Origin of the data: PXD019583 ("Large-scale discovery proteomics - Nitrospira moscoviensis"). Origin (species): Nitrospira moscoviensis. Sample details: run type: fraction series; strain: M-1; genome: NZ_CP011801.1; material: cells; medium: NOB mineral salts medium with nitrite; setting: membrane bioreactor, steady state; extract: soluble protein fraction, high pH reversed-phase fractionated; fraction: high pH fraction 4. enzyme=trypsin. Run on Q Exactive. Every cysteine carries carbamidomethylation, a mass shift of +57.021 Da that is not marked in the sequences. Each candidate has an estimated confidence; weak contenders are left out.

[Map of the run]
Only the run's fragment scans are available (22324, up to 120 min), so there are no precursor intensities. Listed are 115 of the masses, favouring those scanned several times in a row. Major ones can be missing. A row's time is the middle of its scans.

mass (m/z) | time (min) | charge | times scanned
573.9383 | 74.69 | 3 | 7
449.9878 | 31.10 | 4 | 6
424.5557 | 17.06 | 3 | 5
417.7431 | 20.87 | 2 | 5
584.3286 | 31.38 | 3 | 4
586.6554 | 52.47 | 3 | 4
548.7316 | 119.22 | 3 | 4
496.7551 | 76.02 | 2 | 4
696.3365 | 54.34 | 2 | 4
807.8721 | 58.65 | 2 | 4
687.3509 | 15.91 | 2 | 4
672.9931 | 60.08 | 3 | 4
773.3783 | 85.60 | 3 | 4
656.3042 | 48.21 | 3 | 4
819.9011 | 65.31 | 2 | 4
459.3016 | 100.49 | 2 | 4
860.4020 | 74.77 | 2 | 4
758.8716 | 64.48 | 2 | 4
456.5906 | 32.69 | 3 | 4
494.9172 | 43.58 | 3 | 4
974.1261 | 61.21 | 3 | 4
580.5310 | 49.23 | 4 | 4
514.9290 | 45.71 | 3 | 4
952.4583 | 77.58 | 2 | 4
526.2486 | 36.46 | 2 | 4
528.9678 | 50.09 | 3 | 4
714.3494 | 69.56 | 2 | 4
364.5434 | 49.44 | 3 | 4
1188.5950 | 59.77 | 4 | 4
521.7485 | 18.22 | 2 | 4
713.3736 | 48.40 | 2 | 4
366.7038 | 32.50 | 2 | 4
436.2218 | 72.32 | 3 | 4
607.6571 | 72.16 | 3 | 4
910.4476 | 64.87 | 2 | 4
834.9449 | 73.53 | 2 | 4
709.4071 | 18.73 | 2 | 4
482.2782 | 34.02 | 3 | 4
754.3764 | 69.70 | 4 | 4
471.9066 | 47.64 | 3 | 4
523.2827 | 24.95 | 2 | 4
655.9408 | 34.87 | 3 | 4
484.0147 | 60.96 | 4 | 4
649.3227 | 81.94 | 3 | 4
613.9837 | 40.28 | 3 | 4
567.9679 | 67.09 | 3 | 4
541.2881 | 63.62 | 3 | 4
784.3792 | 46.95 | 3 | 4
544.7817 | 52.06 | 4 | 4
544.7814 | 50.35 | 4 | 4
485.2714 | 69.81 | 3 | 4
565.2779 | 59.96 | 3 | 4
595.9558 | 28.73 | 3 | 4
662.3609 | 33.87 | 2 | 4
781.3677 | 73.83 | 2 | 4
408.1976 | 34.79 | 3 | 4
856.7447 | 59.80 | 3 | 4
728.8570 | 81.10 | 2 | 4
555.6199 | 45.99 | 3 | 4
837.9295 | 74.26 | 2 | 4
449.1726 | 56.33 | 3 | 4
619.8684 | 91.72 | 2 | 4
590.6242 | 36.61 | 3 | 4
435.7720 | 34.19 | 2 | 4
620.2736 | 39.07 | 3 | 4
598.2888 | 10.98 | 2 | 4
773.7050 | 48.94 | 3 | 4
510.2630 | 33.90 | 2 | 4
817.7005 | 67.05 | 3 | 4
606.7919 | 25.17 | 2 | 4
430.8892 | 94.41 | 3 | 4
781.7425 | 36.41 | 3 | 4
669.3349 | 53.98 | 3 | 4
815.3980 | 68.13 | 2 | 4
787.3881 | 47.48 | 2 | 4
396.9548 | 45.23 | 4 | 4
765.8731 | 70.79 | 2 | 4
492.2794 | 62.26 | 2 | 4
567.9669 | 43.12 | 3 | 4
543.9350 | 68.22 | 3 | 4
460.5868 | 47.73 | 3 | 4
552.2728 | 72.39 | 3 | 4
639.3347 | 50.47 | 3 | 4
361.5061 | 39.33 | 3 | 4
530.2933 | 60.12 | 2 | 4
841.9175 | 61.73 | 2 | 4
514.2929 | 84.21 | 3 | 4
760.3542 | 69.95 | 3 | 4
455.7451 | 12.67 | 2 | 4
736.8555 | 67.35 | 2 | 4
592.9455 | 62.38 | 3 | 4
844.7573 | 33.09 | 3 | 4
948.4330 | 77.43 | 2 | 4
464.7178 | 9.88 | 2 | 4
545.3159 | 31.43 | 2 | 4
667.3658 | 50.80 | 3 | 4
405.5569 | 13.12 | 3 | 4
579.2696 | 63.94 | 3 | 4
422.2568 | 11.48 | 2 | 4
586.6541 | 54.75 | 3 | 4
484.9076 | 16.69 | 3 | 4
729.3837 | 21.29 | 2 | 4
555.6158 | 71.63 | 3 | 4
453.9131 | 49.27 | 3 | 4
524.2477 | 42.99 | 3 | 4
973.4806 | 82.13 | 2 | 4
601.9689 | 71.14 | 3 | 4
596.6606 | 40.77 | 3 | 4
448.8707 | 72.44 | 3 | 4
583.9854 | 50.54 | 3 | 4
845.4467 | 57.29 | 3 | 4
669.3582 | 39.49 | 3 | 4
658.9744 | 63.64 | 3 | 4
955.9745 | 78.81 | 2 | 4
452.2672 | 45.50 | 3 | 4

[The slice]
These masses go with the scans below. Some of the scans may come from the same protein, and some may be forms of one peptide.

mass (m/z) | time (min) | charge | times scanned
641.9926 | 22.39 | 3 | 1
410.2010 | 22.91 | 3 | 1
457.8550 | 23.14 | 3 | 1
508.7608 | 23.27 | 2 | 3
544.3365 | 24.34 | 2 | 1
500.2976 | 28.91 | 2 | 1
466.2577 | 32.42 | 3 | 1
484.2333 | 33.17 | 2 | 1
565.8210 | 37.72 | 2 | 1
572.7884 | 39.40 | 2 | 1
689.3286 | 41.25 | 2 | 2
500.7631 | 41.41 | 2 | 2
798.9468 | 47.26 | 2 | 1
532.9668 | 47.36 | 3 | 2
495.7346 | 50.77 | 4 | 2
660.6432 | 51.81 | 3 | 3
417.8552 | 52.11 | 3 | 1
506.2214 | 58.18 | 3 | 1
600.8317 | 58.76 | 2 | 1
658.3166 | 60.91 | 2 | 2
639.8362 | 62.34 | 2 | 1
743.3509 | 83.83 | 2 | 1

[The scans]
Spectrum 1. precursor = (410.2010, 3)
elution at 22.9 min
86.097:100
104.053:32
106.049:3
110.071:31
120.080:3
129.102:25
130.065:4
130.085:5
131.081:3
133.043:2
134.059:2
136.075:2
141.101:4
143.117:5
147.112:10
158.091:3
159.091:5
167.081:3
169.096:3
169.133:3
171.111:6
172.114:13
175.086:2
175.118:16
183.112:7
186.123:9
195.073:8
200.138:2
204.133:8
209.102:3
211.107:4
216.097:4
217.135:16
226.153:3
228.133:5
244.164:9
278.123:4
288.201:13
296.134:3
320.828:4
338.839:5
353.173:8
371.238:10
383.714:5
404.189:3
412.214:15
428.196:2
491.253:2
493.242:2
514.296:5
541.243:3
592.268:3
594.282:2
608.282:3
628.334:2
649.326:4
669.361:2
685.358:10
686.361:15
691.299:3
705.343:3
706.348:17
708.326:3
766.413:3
Peaks accounted for: 175.12 is y1 +R, 371.24 is y3 +PV, 186.12 is y3++, 171.11 is b2 +GL, 158.09 is y1-NH3, 143.12 is a2, 209.10 is internal HA, 86.10 is L/I immonium, 104.05 is M immonium, 110.07 is H immonium, 133.04 is C(cam) immonium
First choice: GLHATCSMPVR - fair
Source protein: Formate dehydrogenase, alpha subunit (fdsA, A0A0K2GHV6), if the peptide is right

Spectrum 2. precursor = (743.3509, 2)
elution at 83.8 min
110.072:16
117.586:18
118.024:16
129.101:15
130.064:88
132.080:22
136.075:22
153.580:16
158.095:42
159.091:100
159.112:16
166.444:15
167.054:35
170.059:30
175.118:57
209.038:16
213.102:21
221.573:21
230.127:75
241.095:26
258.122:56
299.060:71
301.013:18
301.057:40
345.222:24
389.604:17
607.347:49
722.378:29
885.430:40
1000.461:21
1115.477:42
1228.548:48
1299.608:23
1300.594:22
Peaks accounted for: 175.12 is y1 +R, 345.22 is y3 +AV, 607.35 is y5 +VY, 722.38 is y6 +D, 885.43 is y7 +Y, 1000.46 is y8 +D, 1115.48 is y9 +D, 1299.61 is y11 +AL, 258.12 is b2 +WA, 158.10 is y1-NH3, 230.13 is a2, 136.08 is Y immonium, 159.09 is W immonium
First choice: WALDDYDVYAVR - firm
Source protein: TolB protein (NITMOv2_4438, A0A0K2GJK9)

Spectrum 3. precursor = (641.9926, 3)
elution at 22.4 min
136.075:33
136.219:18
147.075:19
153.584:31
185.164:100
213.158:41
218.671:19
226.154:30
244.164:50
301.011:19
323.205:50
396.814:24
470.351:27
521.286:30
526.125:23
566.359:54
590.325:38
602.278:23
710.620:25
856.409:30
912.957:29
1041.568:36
Peaks accounted for: 244.16 is y2 +PK, 566.36 is y5 +PPK, 856.41 is y16++, 912.96 is y17++ +L, 213.16 is b2 +VL, 226.15 is y2-H2O, 185.16 is a2, 323.21 is internal PPK, 136.08 is Y immonium
First choice: VLYSSTHAAGPNCPPKPK - tentative
Source protein: TolB protein (NITMOv2_4438, A0A0K2GJK9), if the peptide is right

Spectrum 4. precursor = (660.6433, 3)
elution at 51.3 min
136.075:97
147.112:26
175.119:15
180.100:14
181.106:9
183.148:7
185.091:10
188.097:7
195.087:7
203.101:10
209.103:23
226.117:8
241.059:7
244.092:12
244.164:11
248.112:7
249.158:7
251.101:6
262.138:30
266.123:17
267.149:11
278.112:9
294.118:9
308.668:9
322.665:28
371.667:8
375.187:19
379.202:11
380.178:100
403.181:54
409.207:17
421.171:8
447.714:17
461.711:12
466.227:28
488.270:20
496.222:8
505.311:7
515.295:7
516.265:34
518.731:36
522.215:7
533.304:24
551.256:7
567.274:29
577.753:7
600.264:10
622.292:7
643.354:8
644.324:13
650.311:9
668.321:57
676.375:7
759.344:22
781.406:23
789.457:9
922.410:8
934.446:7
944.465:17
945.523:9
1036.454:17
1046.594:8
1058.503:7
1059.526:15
Peaks accounted for: 147.11 is y1 +K, 262.14 is y2 +D, 409.21 is y3 +F, 466.23 is y4 +G, 567.27 is y5 +T, 668.32 is y6 +T, 781.41 is y7 +I, 944.47 is y8 +Y, 1058.50 is y9 +N, 209.10 is b2 +HA, 266.12 is b3 +G, 403.18 is b4 +H, 516.27 is b5 +I, 644.32 is b6 +Q, 322.67 is b6++, 759.34 is b7 +D, 380.18 is b7++, 922.41 is b8 +Y, 461.71 is b8++, 1036.45 is b9 +N, 518.73 is b9++, 600.26 is b10++ +Y, 650.31 is y6-H2O, 248.11 is b3-H2O, 371.67 is b7-NH3++, 181.11 is a2, 375.19 is a4, 488.27 is a5, 185.09 is internal TT-H2O, 195.09 is internal GH, 203.10 is internal TT, 244.09 is internal QD, 278.11 is internal YN, 421.17 is internal TGFD, 136.08 is Y immonium
First choice: HAGHIQDYNYITTGFDK - firm
Source protein: DUF5069 domain-containing protein (NITMOv2_3723, A0A0K2GGM7)

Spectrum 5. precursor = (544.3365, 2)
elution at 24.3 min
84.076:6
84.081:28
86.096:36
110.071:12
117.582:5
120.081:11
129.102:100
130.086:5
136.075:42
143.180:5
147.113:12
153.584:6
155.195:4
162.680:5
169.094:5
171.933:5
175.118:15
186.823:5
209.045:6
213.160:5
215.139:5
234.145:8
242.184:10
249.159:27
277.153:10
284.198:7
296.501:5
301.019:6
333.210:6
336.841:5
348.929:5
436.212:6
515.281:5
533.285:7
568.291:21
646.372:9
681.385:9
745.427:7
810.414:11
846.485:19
Peaks accounted for: 147.11 is y1 +K, 234.15 is y2 +S, 333.21 is y3 +V, 533.29 is y5 +AE, 646.37 is y6 +I, 846.49 is y8 +TV, 242.18 is b2 +IK, 129.10 is y1-H2O, 130.09 is y1-NH3, 515.28 is y5-H2O, 84.08 is K-NH3 immonium, 86.10 is L/I immonium
First choice: IKTVIAEVSK - firm
Source protein: Large ribosomal subunit protein uL29 (rpmC, A0A0K2GAK8)

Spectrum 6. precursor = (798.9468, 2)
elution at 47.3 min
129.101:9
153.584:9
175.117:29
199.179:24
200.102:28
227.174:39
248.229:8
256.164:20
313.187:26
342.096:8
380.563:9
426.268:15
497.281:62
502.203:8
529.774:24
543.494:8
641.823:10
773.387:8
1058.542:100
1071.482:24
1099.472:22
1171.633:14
Peaks accounted for: 175.12 is y1 +R, 1058.54 is y9, 529.77 is y9++, 1171.63 is y10 +L, 227.17 is b2 +IL, 426.27 is b4 +AQ, 199.18 is a2, 200.10 is internal AQ, 313.19 is internal LAQ
First choice: ILAQLPESEKEALR - good
Source protein: Putative Transcriptional regulator, Crp/Fnr family (NITMOv2_3278, A0A0K2GFE2)

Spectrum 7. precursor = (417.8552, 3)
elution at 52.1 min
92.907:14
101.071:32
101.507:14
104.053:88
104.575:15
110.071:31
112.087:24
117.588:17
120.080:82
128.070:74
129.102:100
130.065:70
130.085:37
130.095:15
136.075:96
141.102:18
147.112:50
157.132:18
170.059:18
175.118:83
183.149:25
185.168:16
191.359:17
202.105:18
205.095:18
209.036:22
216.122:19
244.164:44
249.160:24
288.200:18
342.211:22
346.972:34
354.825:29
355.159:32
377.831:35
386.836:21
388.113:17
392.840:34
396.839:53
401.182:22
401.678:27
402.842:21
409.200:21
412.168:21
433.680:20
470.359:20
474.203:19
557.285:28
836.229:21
Peaks accounted for: no assignments
First choice: no reliable match

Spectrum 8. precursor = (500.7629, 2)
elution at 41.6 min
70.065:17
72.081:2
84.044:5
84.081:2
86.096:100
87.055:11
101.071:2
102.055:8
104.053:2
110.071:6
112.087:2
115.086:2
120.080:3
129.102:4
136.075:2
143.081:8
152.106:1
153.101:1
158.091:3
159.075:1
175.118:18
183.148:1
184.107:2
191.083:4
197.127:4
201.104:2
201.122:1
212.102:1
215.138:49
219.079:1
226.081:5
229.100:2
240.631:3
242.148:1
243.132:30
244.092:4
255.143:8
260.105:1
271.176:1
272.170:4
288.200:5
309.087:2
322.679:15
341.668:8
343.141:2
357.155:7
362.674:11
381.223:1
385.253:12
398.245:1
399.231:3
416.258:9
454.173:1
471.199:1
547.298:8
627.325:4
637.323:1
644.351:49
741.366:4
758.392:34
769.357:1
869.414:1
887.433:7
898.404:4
Peaks accounted for: 175.12 is y1 +R, 288.20 is y2 +I, 416.26 is y3 +Q, 547.30 is y4 +M, 644.35 is y5 +P, 322.68 is y5++, 758.39 is y6 +N, 887.43 is y7 +E, 243.13 is b2 +LE, 158.09 is y1-NH3, 271.18 is y2-NH3, 398.25 is y3-H2O, 399.23 is y3-NH3, 627.33 is y5-NH3, 741.37 is y6-NH3, 215.14 is a2, 184.11 is internal NP-CO, 201.10 is internal PM-CO, 212.10 is internal NP, 226.08 is internal EN-H2O, 229.10 is internal PM, 242.15 is internal QI, 244.09 is internal EN, 260.11 is internal MQ, 343.14 is internal NPM, 357.16 is internal PMQ, 471.20 is internal NPMQ, 70.07 is P immonium, 84.04 is E-H2O immonium, 86.10 is L/I immonium, 87.06 is N immonium, 101.07 is Q immonium, 102.06 is E immonium, 104.05 is M immonium, 112.09 is R-NH3 immonium
First choice: LENPMQIR - firm
Source protein: Large ribosomal subunit protein uL29 (rpmC, A0A0K2GAK8)

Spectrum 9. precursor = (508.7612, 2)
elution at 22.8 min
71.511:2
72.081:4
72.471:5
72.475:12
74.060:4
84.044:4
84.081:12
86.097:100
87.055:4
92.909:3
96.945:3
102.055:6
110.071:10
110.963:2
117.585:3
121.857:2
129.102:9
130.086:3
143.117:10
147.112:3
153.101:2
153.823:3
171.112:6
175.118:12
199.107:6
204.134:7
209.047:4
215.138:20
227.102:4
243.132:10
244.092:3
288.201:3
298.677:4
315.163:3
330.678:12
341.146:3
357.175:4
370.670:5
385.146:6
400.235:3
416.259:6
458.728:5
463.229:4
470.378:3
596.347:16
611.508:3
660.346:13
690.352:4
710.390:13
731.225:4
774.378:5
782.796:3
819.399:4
Against scan 8, the neutral mass is about 16.00 Da heavier. The peaks in common include that scan's b2, y1, y2 and y3. Moved by the same mass, divided by the ion's charge: scan 8's y5 to 660.35, y5++ to 330.68.
Peaks accounted for: 175.12 is y1 +R, 288.20 is y2 +I, 416.26 is y3 +Q, 660.35 is y5 +PM(ox), 330.68 is y5++, 243.13 is b2 +LE, 357.18 is b3 +N, 596.35 is y5-CH4SO, 298.68 is y5-CH4SO++, 710.39 is y6-CH4SO, 215.14 is a2, 244.09 is internal EN, 341.15 is internal ENP, 84.04 is E-H2O immonium, 86.10 is L/I immonium, 87.06 is N immonium, 102.06 is E immonium
First choice: LENPM(ox)QIR - firm
Source protein: Large ribosomal subunit protein uL29 (rpmC, A0A0K2GAK8)

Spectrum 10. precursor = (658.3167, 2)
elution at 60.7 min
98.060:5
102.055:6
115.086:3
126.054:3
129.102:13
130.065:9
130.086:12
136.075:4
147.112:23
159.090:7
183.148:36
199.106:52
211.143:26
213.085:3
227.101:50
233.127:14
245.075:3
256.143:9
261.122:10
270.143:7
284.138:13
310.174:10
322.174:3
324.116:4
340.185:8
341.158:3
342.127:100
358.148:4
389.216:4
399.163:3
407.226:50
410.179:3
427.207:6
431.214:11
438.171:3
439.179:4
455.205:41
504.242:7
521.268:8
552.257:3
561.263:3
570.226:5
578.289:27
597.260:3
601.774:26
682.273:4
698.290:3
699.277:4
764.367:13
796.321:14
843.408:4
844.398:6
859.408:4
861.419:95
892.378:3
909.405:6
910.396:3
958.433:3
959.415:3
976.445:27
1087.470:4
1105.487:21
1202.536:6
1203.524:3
Peaks accounted for: 147.11 is y1 +K, 310.17 is y2 +Y, 407.23 is y3 +P, 521.27 is y4 +N, 578.29 is y5 +G, 764.37 is y6 +W, 861.42 is y7 +P, 431.21 is y7++, 976.45 is y8 +D, 1105.49 is y9 +E, 1202.54 is y10 +P, 601.77 is y10++, 211.14 is b2 +LP, 340.19 is b3 +E, 552.26 is b5 +DP, 909.41 is b8 +WGN, 129.10 is y1-H2O, 130.09 is y1-NH3, 389.22 is y3-H2O, 504.24 is y4-NH3, 561.26 is y5-NH3, 844.40 is y7-NH3, 958.43 is y8-H2O, 959.42 is y8-NH3, 1087.47 is y9-H2O, 322.17 is b3-H2O, 892.38 is b8-NH3, 183.15 is a2, 199.11 is internal PE-CO, 213.09 is internal DP, 227.10 is internal PE, 233.13 is internal PY-CO, 245.08 is internal ED, 256.14 is internal PW-CO, 261.12 is internal PY, 284.14 is internal PW, 324.12 is internal PED-H2O, 341.16 is internal PWG, 342.13 is internal PED, 358.15 is internal WGN, 399.16 is internal DPW, 439.18 is internal PEDP, 102.06 is E immonium, 136.08 is Y immonium, 159.09 is W immonium
First choice: LPEDPWGNPYK - firm
Source protein: Type II secretion system core protein G (gspG, A0A0K2GCE2)

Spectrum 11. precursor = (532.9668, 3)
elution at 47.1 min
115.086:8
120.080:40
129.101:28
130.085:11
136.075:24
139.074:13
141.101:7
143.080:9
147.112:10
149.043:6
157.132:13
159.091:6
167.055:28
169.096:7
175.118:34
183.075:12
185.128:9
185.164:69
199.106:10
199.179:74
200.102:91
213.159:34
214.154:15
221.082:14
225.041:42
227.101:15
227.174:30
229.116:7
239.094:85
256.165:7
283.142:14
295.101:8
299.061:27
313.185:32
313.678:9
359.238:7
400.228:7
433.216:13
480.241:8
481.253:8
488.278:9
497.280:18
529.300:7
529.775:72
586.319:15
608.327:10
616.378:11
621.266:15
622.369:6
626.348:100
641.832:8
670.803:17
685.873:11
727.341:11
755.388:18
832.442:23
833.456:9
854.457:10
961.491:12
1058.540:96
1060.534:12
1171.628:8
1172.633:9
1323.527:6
The same neutral mass as scan 6, in a different charge state and at about the same time. The peaks in common include scan 6's b2, y1, y9, y9++ and y10.
Peaks accounted for: 175.12 is y1 +R, 359.24 is y3 +AL, 488.28 is y4 +E, 616.38 is y5 +K, 832.44 is y7 +SE, 961.49 is y8 +E, 481.25 is y8++, 1058.54 is y9 +P, 529.78 is y9++, 1171.63 is y10 +L, 586.32 is y10++, 685.87 is y12++ +AQ, 227.17 is b2 +IL, 641.83 is y11-NH3++, 199.18 is a2, 313.19 is internal LAQ, 1172.63 is y10 isotope
First choice: ILAQLPESEKEALR - firm
Source protein: Putative Transcriptional regulator, Crp/Fnr family (NITMOv2_3278, A0A0K2GFE2)

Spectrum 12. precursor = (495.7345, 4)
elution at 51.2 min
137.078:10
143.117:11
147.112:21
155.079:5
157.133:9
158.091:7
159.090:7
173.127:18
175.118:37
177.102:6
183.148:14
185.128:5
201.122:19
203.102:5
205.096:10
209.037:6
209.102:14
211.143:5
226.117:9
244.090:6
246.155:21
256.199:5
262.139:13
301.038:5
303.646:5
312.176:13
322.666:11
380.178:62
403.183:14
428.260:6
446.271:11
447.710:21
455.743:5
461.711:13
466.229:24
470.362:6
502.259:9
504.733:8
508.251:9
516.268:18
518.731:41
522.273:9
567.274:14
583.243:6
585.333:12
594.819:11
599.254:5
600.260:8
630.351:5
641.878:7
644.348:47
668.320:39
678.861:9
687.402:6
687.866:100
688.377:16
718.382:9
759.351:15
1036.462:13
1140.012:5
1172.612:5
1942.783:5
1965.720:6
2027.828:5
The same neutral mass as scan 4, at another charge and at about the same time. Shared peaks include scan 4's b9, b9++, b10++, y1, y2, y4, y5 and y6.
Peaks accounted for: 147.11 is y1 +K, 262.14 is y2 +D, 466.23 is y4 +GF, 567.27 is y5 +T, 668.32 is y6 +T, 209.10 is b2 +HA, 403.18 is b4 +GH, 516.27 is b5 +I, 322.67 is b6++ +Q, 759.35 is b7 +D, 380.18 is b7++, 461.71 is b8++ +Y, 1036.46 is b9 +N, 518.73 is b9++, 600.26 is b10++ +Y
First choice: HAGHIQDYNYITTGFDK - firm
Source protein: DUF5069 domain-containing protein (NITMOv2_3723, A0A0K2GGM7)

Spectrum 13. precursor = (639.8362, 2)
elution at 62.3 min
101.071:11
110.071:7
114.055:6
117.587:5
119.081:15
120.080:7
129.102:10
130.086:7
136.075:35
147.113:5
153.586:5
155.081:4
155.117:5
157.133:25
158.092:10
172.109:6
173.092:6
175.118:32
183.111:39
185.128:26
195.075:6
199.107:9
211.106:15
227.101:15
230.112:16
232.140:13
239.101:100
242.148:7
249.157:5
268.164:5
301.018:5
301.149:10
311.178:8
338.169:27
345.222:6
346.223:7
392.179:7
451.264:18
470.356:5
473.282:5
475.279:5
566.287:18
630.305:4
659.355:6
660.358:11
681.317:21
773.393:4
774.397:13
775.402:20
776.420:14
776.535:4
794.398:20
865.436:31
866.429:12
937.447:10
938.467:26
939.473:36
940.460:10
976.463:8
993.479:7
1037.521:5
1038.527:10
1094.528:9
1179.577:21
Peaks accounted for: 175.12 is y1 +R, 451.26 is y3 +YL, 566.29 is y4 +D, 681.32 is y5 +D, 794.40 is y6 +I, 865.44 is y7 +A, 1094.53 is y9 +TQ, 185.13 is b2 +LA, 158.09 is y1-NH3, 976.46 is y8-NH3, 268.16 is b3-H2O, 157.13 is a2, 301.15 is internal ATQ, 392.18 is internal DYL, 101.07 is Q immonium, 136.08 is Y immonium
First choice: LATQAIDDYLR - firm
Source protein: Putative Transcriptional regulator, Crp/Fnr family (NITMOv2_3278, A0A0K2GFE2)

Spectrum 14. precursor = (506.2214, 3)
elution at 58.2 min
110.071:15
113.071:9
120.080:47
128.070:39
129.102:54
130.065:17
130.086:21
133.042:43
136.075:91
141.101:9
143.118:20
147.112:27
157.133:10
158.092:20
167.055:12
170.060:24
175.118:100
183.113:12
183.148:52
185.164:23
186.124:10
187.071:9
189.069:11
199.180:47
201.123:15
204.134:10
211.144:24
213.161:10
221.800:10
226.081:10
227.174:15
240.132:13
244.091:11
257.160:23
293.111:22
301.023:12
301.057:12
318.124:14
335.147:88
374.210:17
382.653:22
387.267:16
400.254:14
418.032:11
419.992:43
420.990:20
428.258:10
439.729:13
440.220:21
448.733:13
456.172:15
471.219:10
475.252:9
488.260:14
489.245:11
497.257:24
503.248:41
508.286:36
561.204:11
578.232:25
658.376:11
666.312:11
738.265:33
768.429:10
Peaks accounted for: 175.12 is y1 +R, 335.15 is y2 +C, 578.23 is y4 +QD, 738.27 is y5 +C, 211.14 is b2 +PI, 374.21 is b3 +Y, 503.25 is b4 +E, 666.31 is b5 +Y, 158.09 is y1-NH3, 318.12 is y2-NH3, 561.20 is y4-NH3, 183.15 is a2, 475.25 is a4, 456.17 is internal YEY, 133.04 is C(cam) immonium, 136.08 is Y immonium
First choice: PIYEYLCQDCR - firm
Source protein: Putative Regulatory protein, FmdB family (NITMOv2_0963, A0A0K2G8X6)

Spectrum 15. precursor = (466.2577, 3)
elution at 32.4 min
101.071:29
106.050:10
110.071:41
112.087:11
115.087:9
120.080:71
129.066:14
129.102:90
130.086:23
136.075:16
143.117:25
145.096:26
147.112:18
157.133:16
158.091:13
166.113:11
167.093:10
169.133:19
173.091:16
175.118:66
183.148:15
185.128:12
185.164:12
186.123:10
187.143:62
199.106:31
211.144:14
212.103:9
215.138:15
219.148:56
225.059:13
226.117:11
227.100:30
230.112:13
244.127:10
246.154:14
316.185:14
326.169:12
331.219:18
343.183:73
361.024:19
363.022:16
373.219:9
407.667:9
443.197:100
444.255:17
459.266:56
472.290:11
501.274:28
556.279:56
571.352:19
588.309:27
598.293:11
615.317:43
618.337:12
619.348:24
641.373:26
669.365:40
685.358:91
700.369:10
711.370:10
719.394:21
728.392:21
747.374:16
Peaks accounted for: 175.12 is y1 +R, 246.15 is y2 +A, 444.26 is y4 +PT, 501.27 is y5 +G, 615.32 is y6 +N, 443.20 is b5, 556.28 is b6 +I, 669.37 is b7 +I, 158.09 is y1-NH3, 598.29 is y6-NH3, 711.37 is y7-NH3, 641.37 is a7, 112.09 is R-NH3 immonium
First choice: RGGGDIILNGPTAR - firm
Source protein: Aspartate 1-decarboxylase (panD, A0A0K2GFT2)

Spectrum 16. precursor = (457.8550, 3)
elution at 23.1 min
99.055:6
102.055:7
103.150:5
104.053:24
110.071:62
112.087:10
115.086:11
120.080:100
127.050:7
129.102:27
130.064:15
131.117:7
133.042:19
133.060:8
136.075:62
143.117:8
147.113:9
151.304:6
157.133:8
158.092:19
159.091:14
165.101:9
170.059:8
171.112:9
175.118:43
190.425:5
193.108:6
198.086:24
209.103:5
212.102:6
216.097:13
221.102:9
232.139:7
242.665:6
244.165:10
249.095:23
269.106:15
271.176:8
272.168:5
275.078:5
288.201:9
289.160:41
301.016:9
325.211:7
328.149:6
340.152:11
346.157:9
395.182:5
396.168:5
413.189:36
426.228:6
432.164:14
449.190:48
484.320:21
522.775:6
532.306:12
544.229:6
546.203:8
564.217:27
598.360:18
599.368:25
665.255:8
Peaks accounted for: 175.12 is y1 +R, 232.14 is y2 +G, 289.16 is y3 +G, 449.19 is y4 +C, 564.22 is y5 +D, 413.19 is b3 +FQH, 544.23 is b4 +M, 158.09 is y1-NH3, 432.16 is y4-NH3, 546.20 is y5-H2O, 395.18 is b3-H2O, 396.17 is b3-NH3, 269.11 is internal HM, 275.08 is internal CGG, 104.05 is M immonium, 110.07 is H immonium, 112.09 is R-NH3 immonium, 120.08 is F immonium, 133.04 is C(cam) immonium, 136.08 is Y immonium
First choice: FQHMYTDCGGR - firm
Source protein: Fibronectin type-III domain-containing protein (NITMOv2_3374, A0A0K2GFN6)

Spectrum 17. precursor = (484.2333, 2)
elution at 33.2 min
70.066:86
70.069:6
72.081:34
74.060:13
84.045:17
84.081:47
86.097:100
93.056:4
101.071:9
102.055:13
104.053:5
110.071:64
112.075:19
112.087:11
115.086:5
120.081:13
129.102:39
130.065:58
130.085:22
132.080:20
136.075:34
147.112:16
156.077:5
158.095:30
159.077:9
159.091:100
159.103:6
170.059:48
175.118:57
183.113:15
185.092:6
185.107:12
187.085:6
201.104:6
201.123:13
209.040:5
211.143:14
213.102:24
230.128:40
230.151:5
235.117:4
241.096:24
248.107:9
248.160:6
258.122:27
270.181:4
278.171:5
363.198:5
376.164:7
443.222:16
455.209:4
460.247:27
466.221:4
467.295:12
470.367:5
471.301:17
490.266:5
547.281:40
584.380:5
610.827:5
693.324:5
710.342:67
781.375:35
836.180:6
Peaks accounted for: 175.12 is y1 +R, 363.20 is y3 +TS, 460.25 is y4 +P, 547.28 is y5 +S, 710.34 is y6 +Y, 781.38 is y7 +A, 258.12 is b2 +WA, 443.22 is y4-NH3, 230.13 is a2, 185.09 is internal SP, 70.07 is P immonium, 74.06 is T immonium, 112.09 is R-NH3 immonium, 136.08 is Y immonium, 159.09 is W immonium
First choice: WAYSPTSR - firm
Source protein: Fibronectin type-III domain-containing protein (NITMOv2_3374, A0A0K2GFN6)

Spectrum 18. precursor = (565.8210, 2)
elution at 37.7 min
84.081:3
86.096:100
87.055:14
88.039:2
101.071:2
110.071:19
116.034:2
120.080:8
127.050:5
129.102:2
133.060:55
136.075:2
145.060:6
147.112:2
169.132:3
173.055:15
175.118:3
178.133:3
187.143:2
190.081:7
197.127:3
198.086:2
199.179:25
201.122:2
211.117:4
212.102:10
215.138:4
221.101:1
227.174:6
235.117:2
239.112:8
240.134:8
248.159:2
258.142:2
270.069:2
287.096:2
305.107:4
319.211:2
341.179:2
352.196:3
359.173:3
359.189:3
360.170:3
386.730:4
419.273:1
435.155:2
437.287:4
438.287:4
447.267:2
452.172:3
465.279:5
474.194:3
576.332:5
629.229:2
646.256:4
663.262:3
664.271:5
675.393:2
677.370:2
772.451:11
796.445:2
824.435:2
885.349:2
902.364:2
Peaks accounted for: 147.11 is y1 +K, 248.16 is y2 +T, 576.33 is y5 +SLQ, 675.39 is y6 +V, 772.45 is y7 +P, 386.73 is y7++, 145.06 is b2 +GS, 258.14 is b3 +L, 359.19 is b4 +T, 129.10 is y1-H2O, 127.05 is b2-H2O, 240.13 is b3-H2O, 341.18 is b4-H2O, 84.08 is K-NH3 immonium, 86.10 is L/I immonium, 101.07 is Q immonium
First choice: GSLTPVSLQTK - firm
Source protein: Putative Transcriptional regulator, Crp/Fnr family (NITMOv2_3278, A0A0K2GFE2)

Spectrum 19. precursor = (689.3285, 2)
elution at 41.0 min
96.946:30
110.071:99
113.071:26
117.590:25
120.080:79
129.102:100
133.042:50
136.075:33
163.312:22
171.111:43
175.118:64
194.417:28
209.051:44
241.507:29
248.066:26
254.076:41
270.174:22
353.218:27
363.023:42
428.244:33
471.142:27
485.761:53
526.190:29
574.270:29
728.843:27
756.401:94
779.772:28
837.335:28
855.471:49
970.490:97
Peaks accounted for: no assignments
First choice: unidentified

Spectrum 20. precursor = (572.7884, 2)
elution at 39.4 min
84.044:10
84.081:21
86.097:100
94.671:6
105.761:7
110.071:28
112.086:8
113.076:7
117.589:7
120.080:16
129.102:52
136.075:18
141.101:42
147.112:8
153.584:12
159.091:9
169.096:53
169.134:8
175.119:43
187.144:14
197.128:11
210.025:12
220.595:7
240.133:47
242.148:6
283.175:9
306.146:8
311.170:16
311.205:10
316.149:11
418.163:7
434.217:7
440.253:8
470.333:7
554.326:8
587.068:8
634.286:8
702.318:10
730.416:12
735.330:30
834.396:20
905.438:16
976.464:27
Peaks accounted for: 175.12 is y1 +R, 634.29 is y5, 735.33 is y6 +T, 834.40 is y7 +V, 905.44 is y8 +A, 976.46 is y9 +A, 169.10 is b2 +AP, 240.13 is b3 +A, 311.17 is b4 +A, 141.10 is a2, 283.18 is a4, 242.15 is internal AAV, 112.09 is R-NH3 immonium, 159.09 is W immonium
First choice: APAAVTAWSDR - firm
Source protein: Pantothenate synthetase (panC, A0A0K2G7K0)

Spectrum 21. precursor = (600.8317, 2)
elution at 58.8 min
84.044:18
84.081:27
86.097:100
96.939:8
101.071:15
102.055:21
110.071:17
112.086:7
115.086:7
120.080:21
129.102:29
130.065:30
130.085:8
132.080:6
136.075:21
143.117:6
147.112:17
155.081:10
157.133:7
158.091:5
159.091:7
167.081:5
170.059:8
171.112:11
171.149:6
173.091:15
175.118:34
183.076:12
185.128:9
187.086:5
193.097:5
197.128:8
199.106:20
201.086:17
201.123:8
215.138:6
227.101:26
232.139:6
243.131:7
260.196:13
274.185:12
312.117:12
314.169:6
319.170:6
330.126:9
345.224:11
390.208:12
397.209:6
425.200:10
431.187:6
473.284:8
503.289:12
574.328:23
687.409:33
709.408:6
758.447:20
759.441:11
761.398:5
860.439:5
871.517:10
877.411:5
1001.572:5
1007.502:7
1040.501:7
Peaks accounted for: 175.12 is y1 +R, 319.17 is y3 +GS, 390.21 is y4 +A, 503.29 is y5 +L, 574.33 is y6 +A, 687.41 is y7 +L, 758.45 is y8 +A, 871.52 is y9 +L, 201.09 is b2 +EA, 330.13 is b3 +E, 158.09 is y1-NH3, 183.08 is b2-H2O, 312.12 is b3-H2O, 425.20 is b4-H2O, 102.06 is a1, 173.09 is a2, 314.17 is internal AEL, 84.04 is E-H2O immonium, 86.10 is L/I immonium, 112.09 is R-NH3 immonium
First choice: EAELALALAGSR - firm
Source protein: Uncharacterized protein (NITMOv2_3852, A0A0K2GH24)

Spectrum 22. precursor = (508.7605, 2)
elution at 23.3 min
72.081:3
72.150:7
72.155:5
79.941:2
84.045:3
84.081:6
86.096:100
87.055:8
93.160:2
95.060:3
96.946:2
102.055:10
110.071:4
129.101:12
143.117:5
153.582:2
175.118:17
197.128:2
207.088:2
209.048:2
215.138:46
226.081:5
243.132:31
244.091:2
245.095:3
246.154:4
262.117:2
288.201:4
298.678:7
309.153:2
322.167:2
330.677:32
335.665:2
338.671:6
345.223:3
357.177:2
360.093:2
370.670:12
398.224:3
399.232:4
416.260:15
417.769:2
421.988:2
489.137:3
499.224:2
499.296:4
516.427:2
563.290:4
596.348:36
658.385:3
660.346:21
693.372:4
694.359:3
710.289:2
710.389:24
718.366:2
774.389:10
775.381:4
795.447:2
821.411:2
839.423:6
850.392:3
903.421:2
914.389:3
The same precursor as scan 9 and at about the same time. Recurring here: that scan's b2, b3, y1, y2, y3, y5 and y5++.
Peaks accounted for: 175.12 is y1 +R, 288.20 is y2 +I, 416.26 is y3 +Q, 563.29 is y4 +M(ox), 660.35 is y5 +P, 330.68 is y5++, 774.39 is y6 +N, 903.42 is y7 +E, 243.13 is b2 +LE, 357.18 is b3 +N, 399.23 is y3-NH3, 499.30 is y4-CH4SO, 596.35 is y5-CH4SO, 298.68 is y5-CH4SO++, 322.17 is y5-NH3++, 710.39 is y6-CH4SO, 215.14 is a2, 226.08 is internal EN-H2O, 244.09 is internal EN, 245.10 is internal PM(ox), 84.05 is E-H2O immonium, 86.10 is L/I immonium, 87.06 is N immonium, 102.06 is E immonium
First choice: LENPM(ox)QIR - firm
Source protein: Large ribosomal subunit protein uL29 (rpmC, A0A0K2GAK8)

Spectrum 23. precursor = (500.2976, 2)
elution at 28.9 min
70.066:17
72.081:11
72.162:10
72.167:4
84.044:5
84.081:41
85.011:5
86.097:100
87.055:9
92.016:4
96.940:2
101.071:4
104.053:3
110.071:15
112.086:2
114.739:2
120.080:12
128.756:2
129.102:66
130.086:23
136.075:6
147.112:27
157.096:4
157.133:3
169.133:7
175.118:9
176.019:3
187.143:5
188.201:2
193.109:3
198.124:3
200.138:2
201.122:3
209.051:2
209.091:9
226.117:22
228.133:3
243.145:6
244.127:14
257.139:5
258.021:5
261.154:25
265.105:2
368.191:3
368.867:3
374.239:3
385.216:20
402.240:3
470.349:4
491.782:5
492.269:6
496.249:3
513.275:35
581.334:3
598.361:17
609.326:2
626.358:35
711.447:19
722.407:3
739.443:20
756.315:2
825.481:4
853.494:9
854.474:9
Peaks accounted for: 147.11 is y1 +K, 261.15 is y2 +N, 374.24 is y3 +L, 385.22 is b3 +RLD, 513.28 is b4 +Q, 257.14 is b4++, 626.36 is b5 +L, 739.44 is b6 +L, 129.10 is y1-H2O, 130.09 is y1-NH3, 243.15 is y2-H2O, 244.13 is y2-NH3, 825.48 is y7-H2O, 368.19 is b3-NH3, 496.25 is b4-NH3, 609.33 is b5-NH3, 722.41 is b6-NH3, 598.36 is a5, 711.45 is a6, 491.78 is precursor-NH3++, 200.14 is internal LN-CO, 228.13 is internal LN, 84.04 is Q-NH3 immonium, 84.08 is K-NH3 immonium, 86.10 is L/I immonium, 87.06 is N immonium, 101.07 is Q immonium, 112.09 is R-NH3 immonium
First choice: RLDQLLNK - firm
Source protein: Uncharacterized protein (NITMOv2_1180, A0A0K2G9G2)

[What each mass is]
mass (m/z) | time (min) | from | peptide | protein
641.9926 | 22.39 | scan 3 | VLYSSTHAAGPNCPPKPK (uncertain) | TolB protein (A0A0K2GJK9), if the peptide is right
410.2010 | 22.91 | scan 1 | GLHATCSMPVR (uncertain) | fdsA, if the peptide is right
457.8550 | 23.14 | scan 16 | FQHMYTDCGGR | Fibronectin type-III domain-containing protein (A0A0K2GFN6)
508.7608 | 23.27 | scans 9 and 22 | LENPM(ox)QIR | rpmC
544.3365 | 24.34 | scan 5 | IKTVIAEVSK | rpmC
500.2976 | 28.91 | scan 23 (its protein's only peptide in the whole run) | RLDQLLNK | Uncharacterized protein (A0A0K2G9G2) (rests on one peptide)
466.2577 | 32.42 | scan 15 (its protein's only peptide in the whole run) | RGGGDIILNGPTAR | panD (rests on one peptide)
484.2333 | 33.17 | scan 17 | WAYSPTSR | Fibronectin type-III domain-containing protein (A0A0K2GFN6)
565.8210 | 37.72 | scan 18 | GSLTPVSLQTK | Putative Transcriptional regulator, Crp/Fnr family (A0A0K2GFE2)
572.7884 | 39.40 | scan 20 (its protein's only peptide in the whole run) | APAAVTAWSDR | panC (rests on one peptide)
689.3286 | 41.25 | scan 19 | unknown | -
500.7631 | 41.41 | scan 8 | LENPMQIR | rpmC
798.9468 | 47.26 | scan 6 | ILAQLPESEKEALR | Putative Transcriptional regulator, Crp/Fnr family (A0A0K2GFE2)
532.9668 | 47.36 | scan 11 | ILAQLPESEKEALR | Putative Transcriptional regulator, Crp/Fnr family (A0A0K2GFE2)
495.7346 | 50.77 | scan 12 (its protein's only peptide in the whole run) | HAGHIQDYNYITTGFDK | DUF5069 domain-containing protein (A0A0K2GGM7) (rests on one peptide)
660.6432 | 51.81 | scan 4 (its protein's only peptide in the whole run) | HAGHIQDYNYITTGFDK | DUF5069 domain-containing protein (A0A0K2GGM7) (rests on one peptide)
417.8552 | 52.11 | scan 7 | unknown | -
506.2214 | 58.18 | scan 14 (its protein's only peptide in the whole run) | PIYEYLCQDCR | Putative Regulatory protein, FmdB family (A0A0K2G8X6) (rests on one peptide)
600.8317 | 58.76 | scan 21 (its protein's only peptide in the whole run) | EAELALALAGSR | Uncharacterized protein (A0A0K2GH24) (rests on one peptide)
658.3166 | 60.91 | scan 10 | LPEDPWGNPYK | gspG
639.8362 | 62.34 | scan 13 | LATQAIDDYLR | Putative Transcriptional regulator, Crp/Fnr family (A0A0K2GFE2)
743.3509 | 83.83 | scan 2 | WALDDYDVYAVR | TolB protein (A0A0K2GJK9)

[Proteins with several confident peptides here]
- Scans 5, 8, 9 and 22: 2 peptides of Large ribosomal subunit protein uL29 (rpmC, A0A0K2GAK8). These scans cover residues 39-46 and 55-64 of its 72 residues.
- Scans 6, 11, 13 and 18: 3 peptides of Putative Transcriptional regulator, Crp/Fnr family (NITMOv2_3278, A0A0K2GFE2). These scans cover residues 10-34 and 222-232 of its 239 residues.
- Scans 16 and 17: 2 peptides of Fibronectin type-III domain-containing protein (NITMOv2_3374, A0A0K2GFN6). These scans cover residues 351-358 and 618-628 of its 779 residues.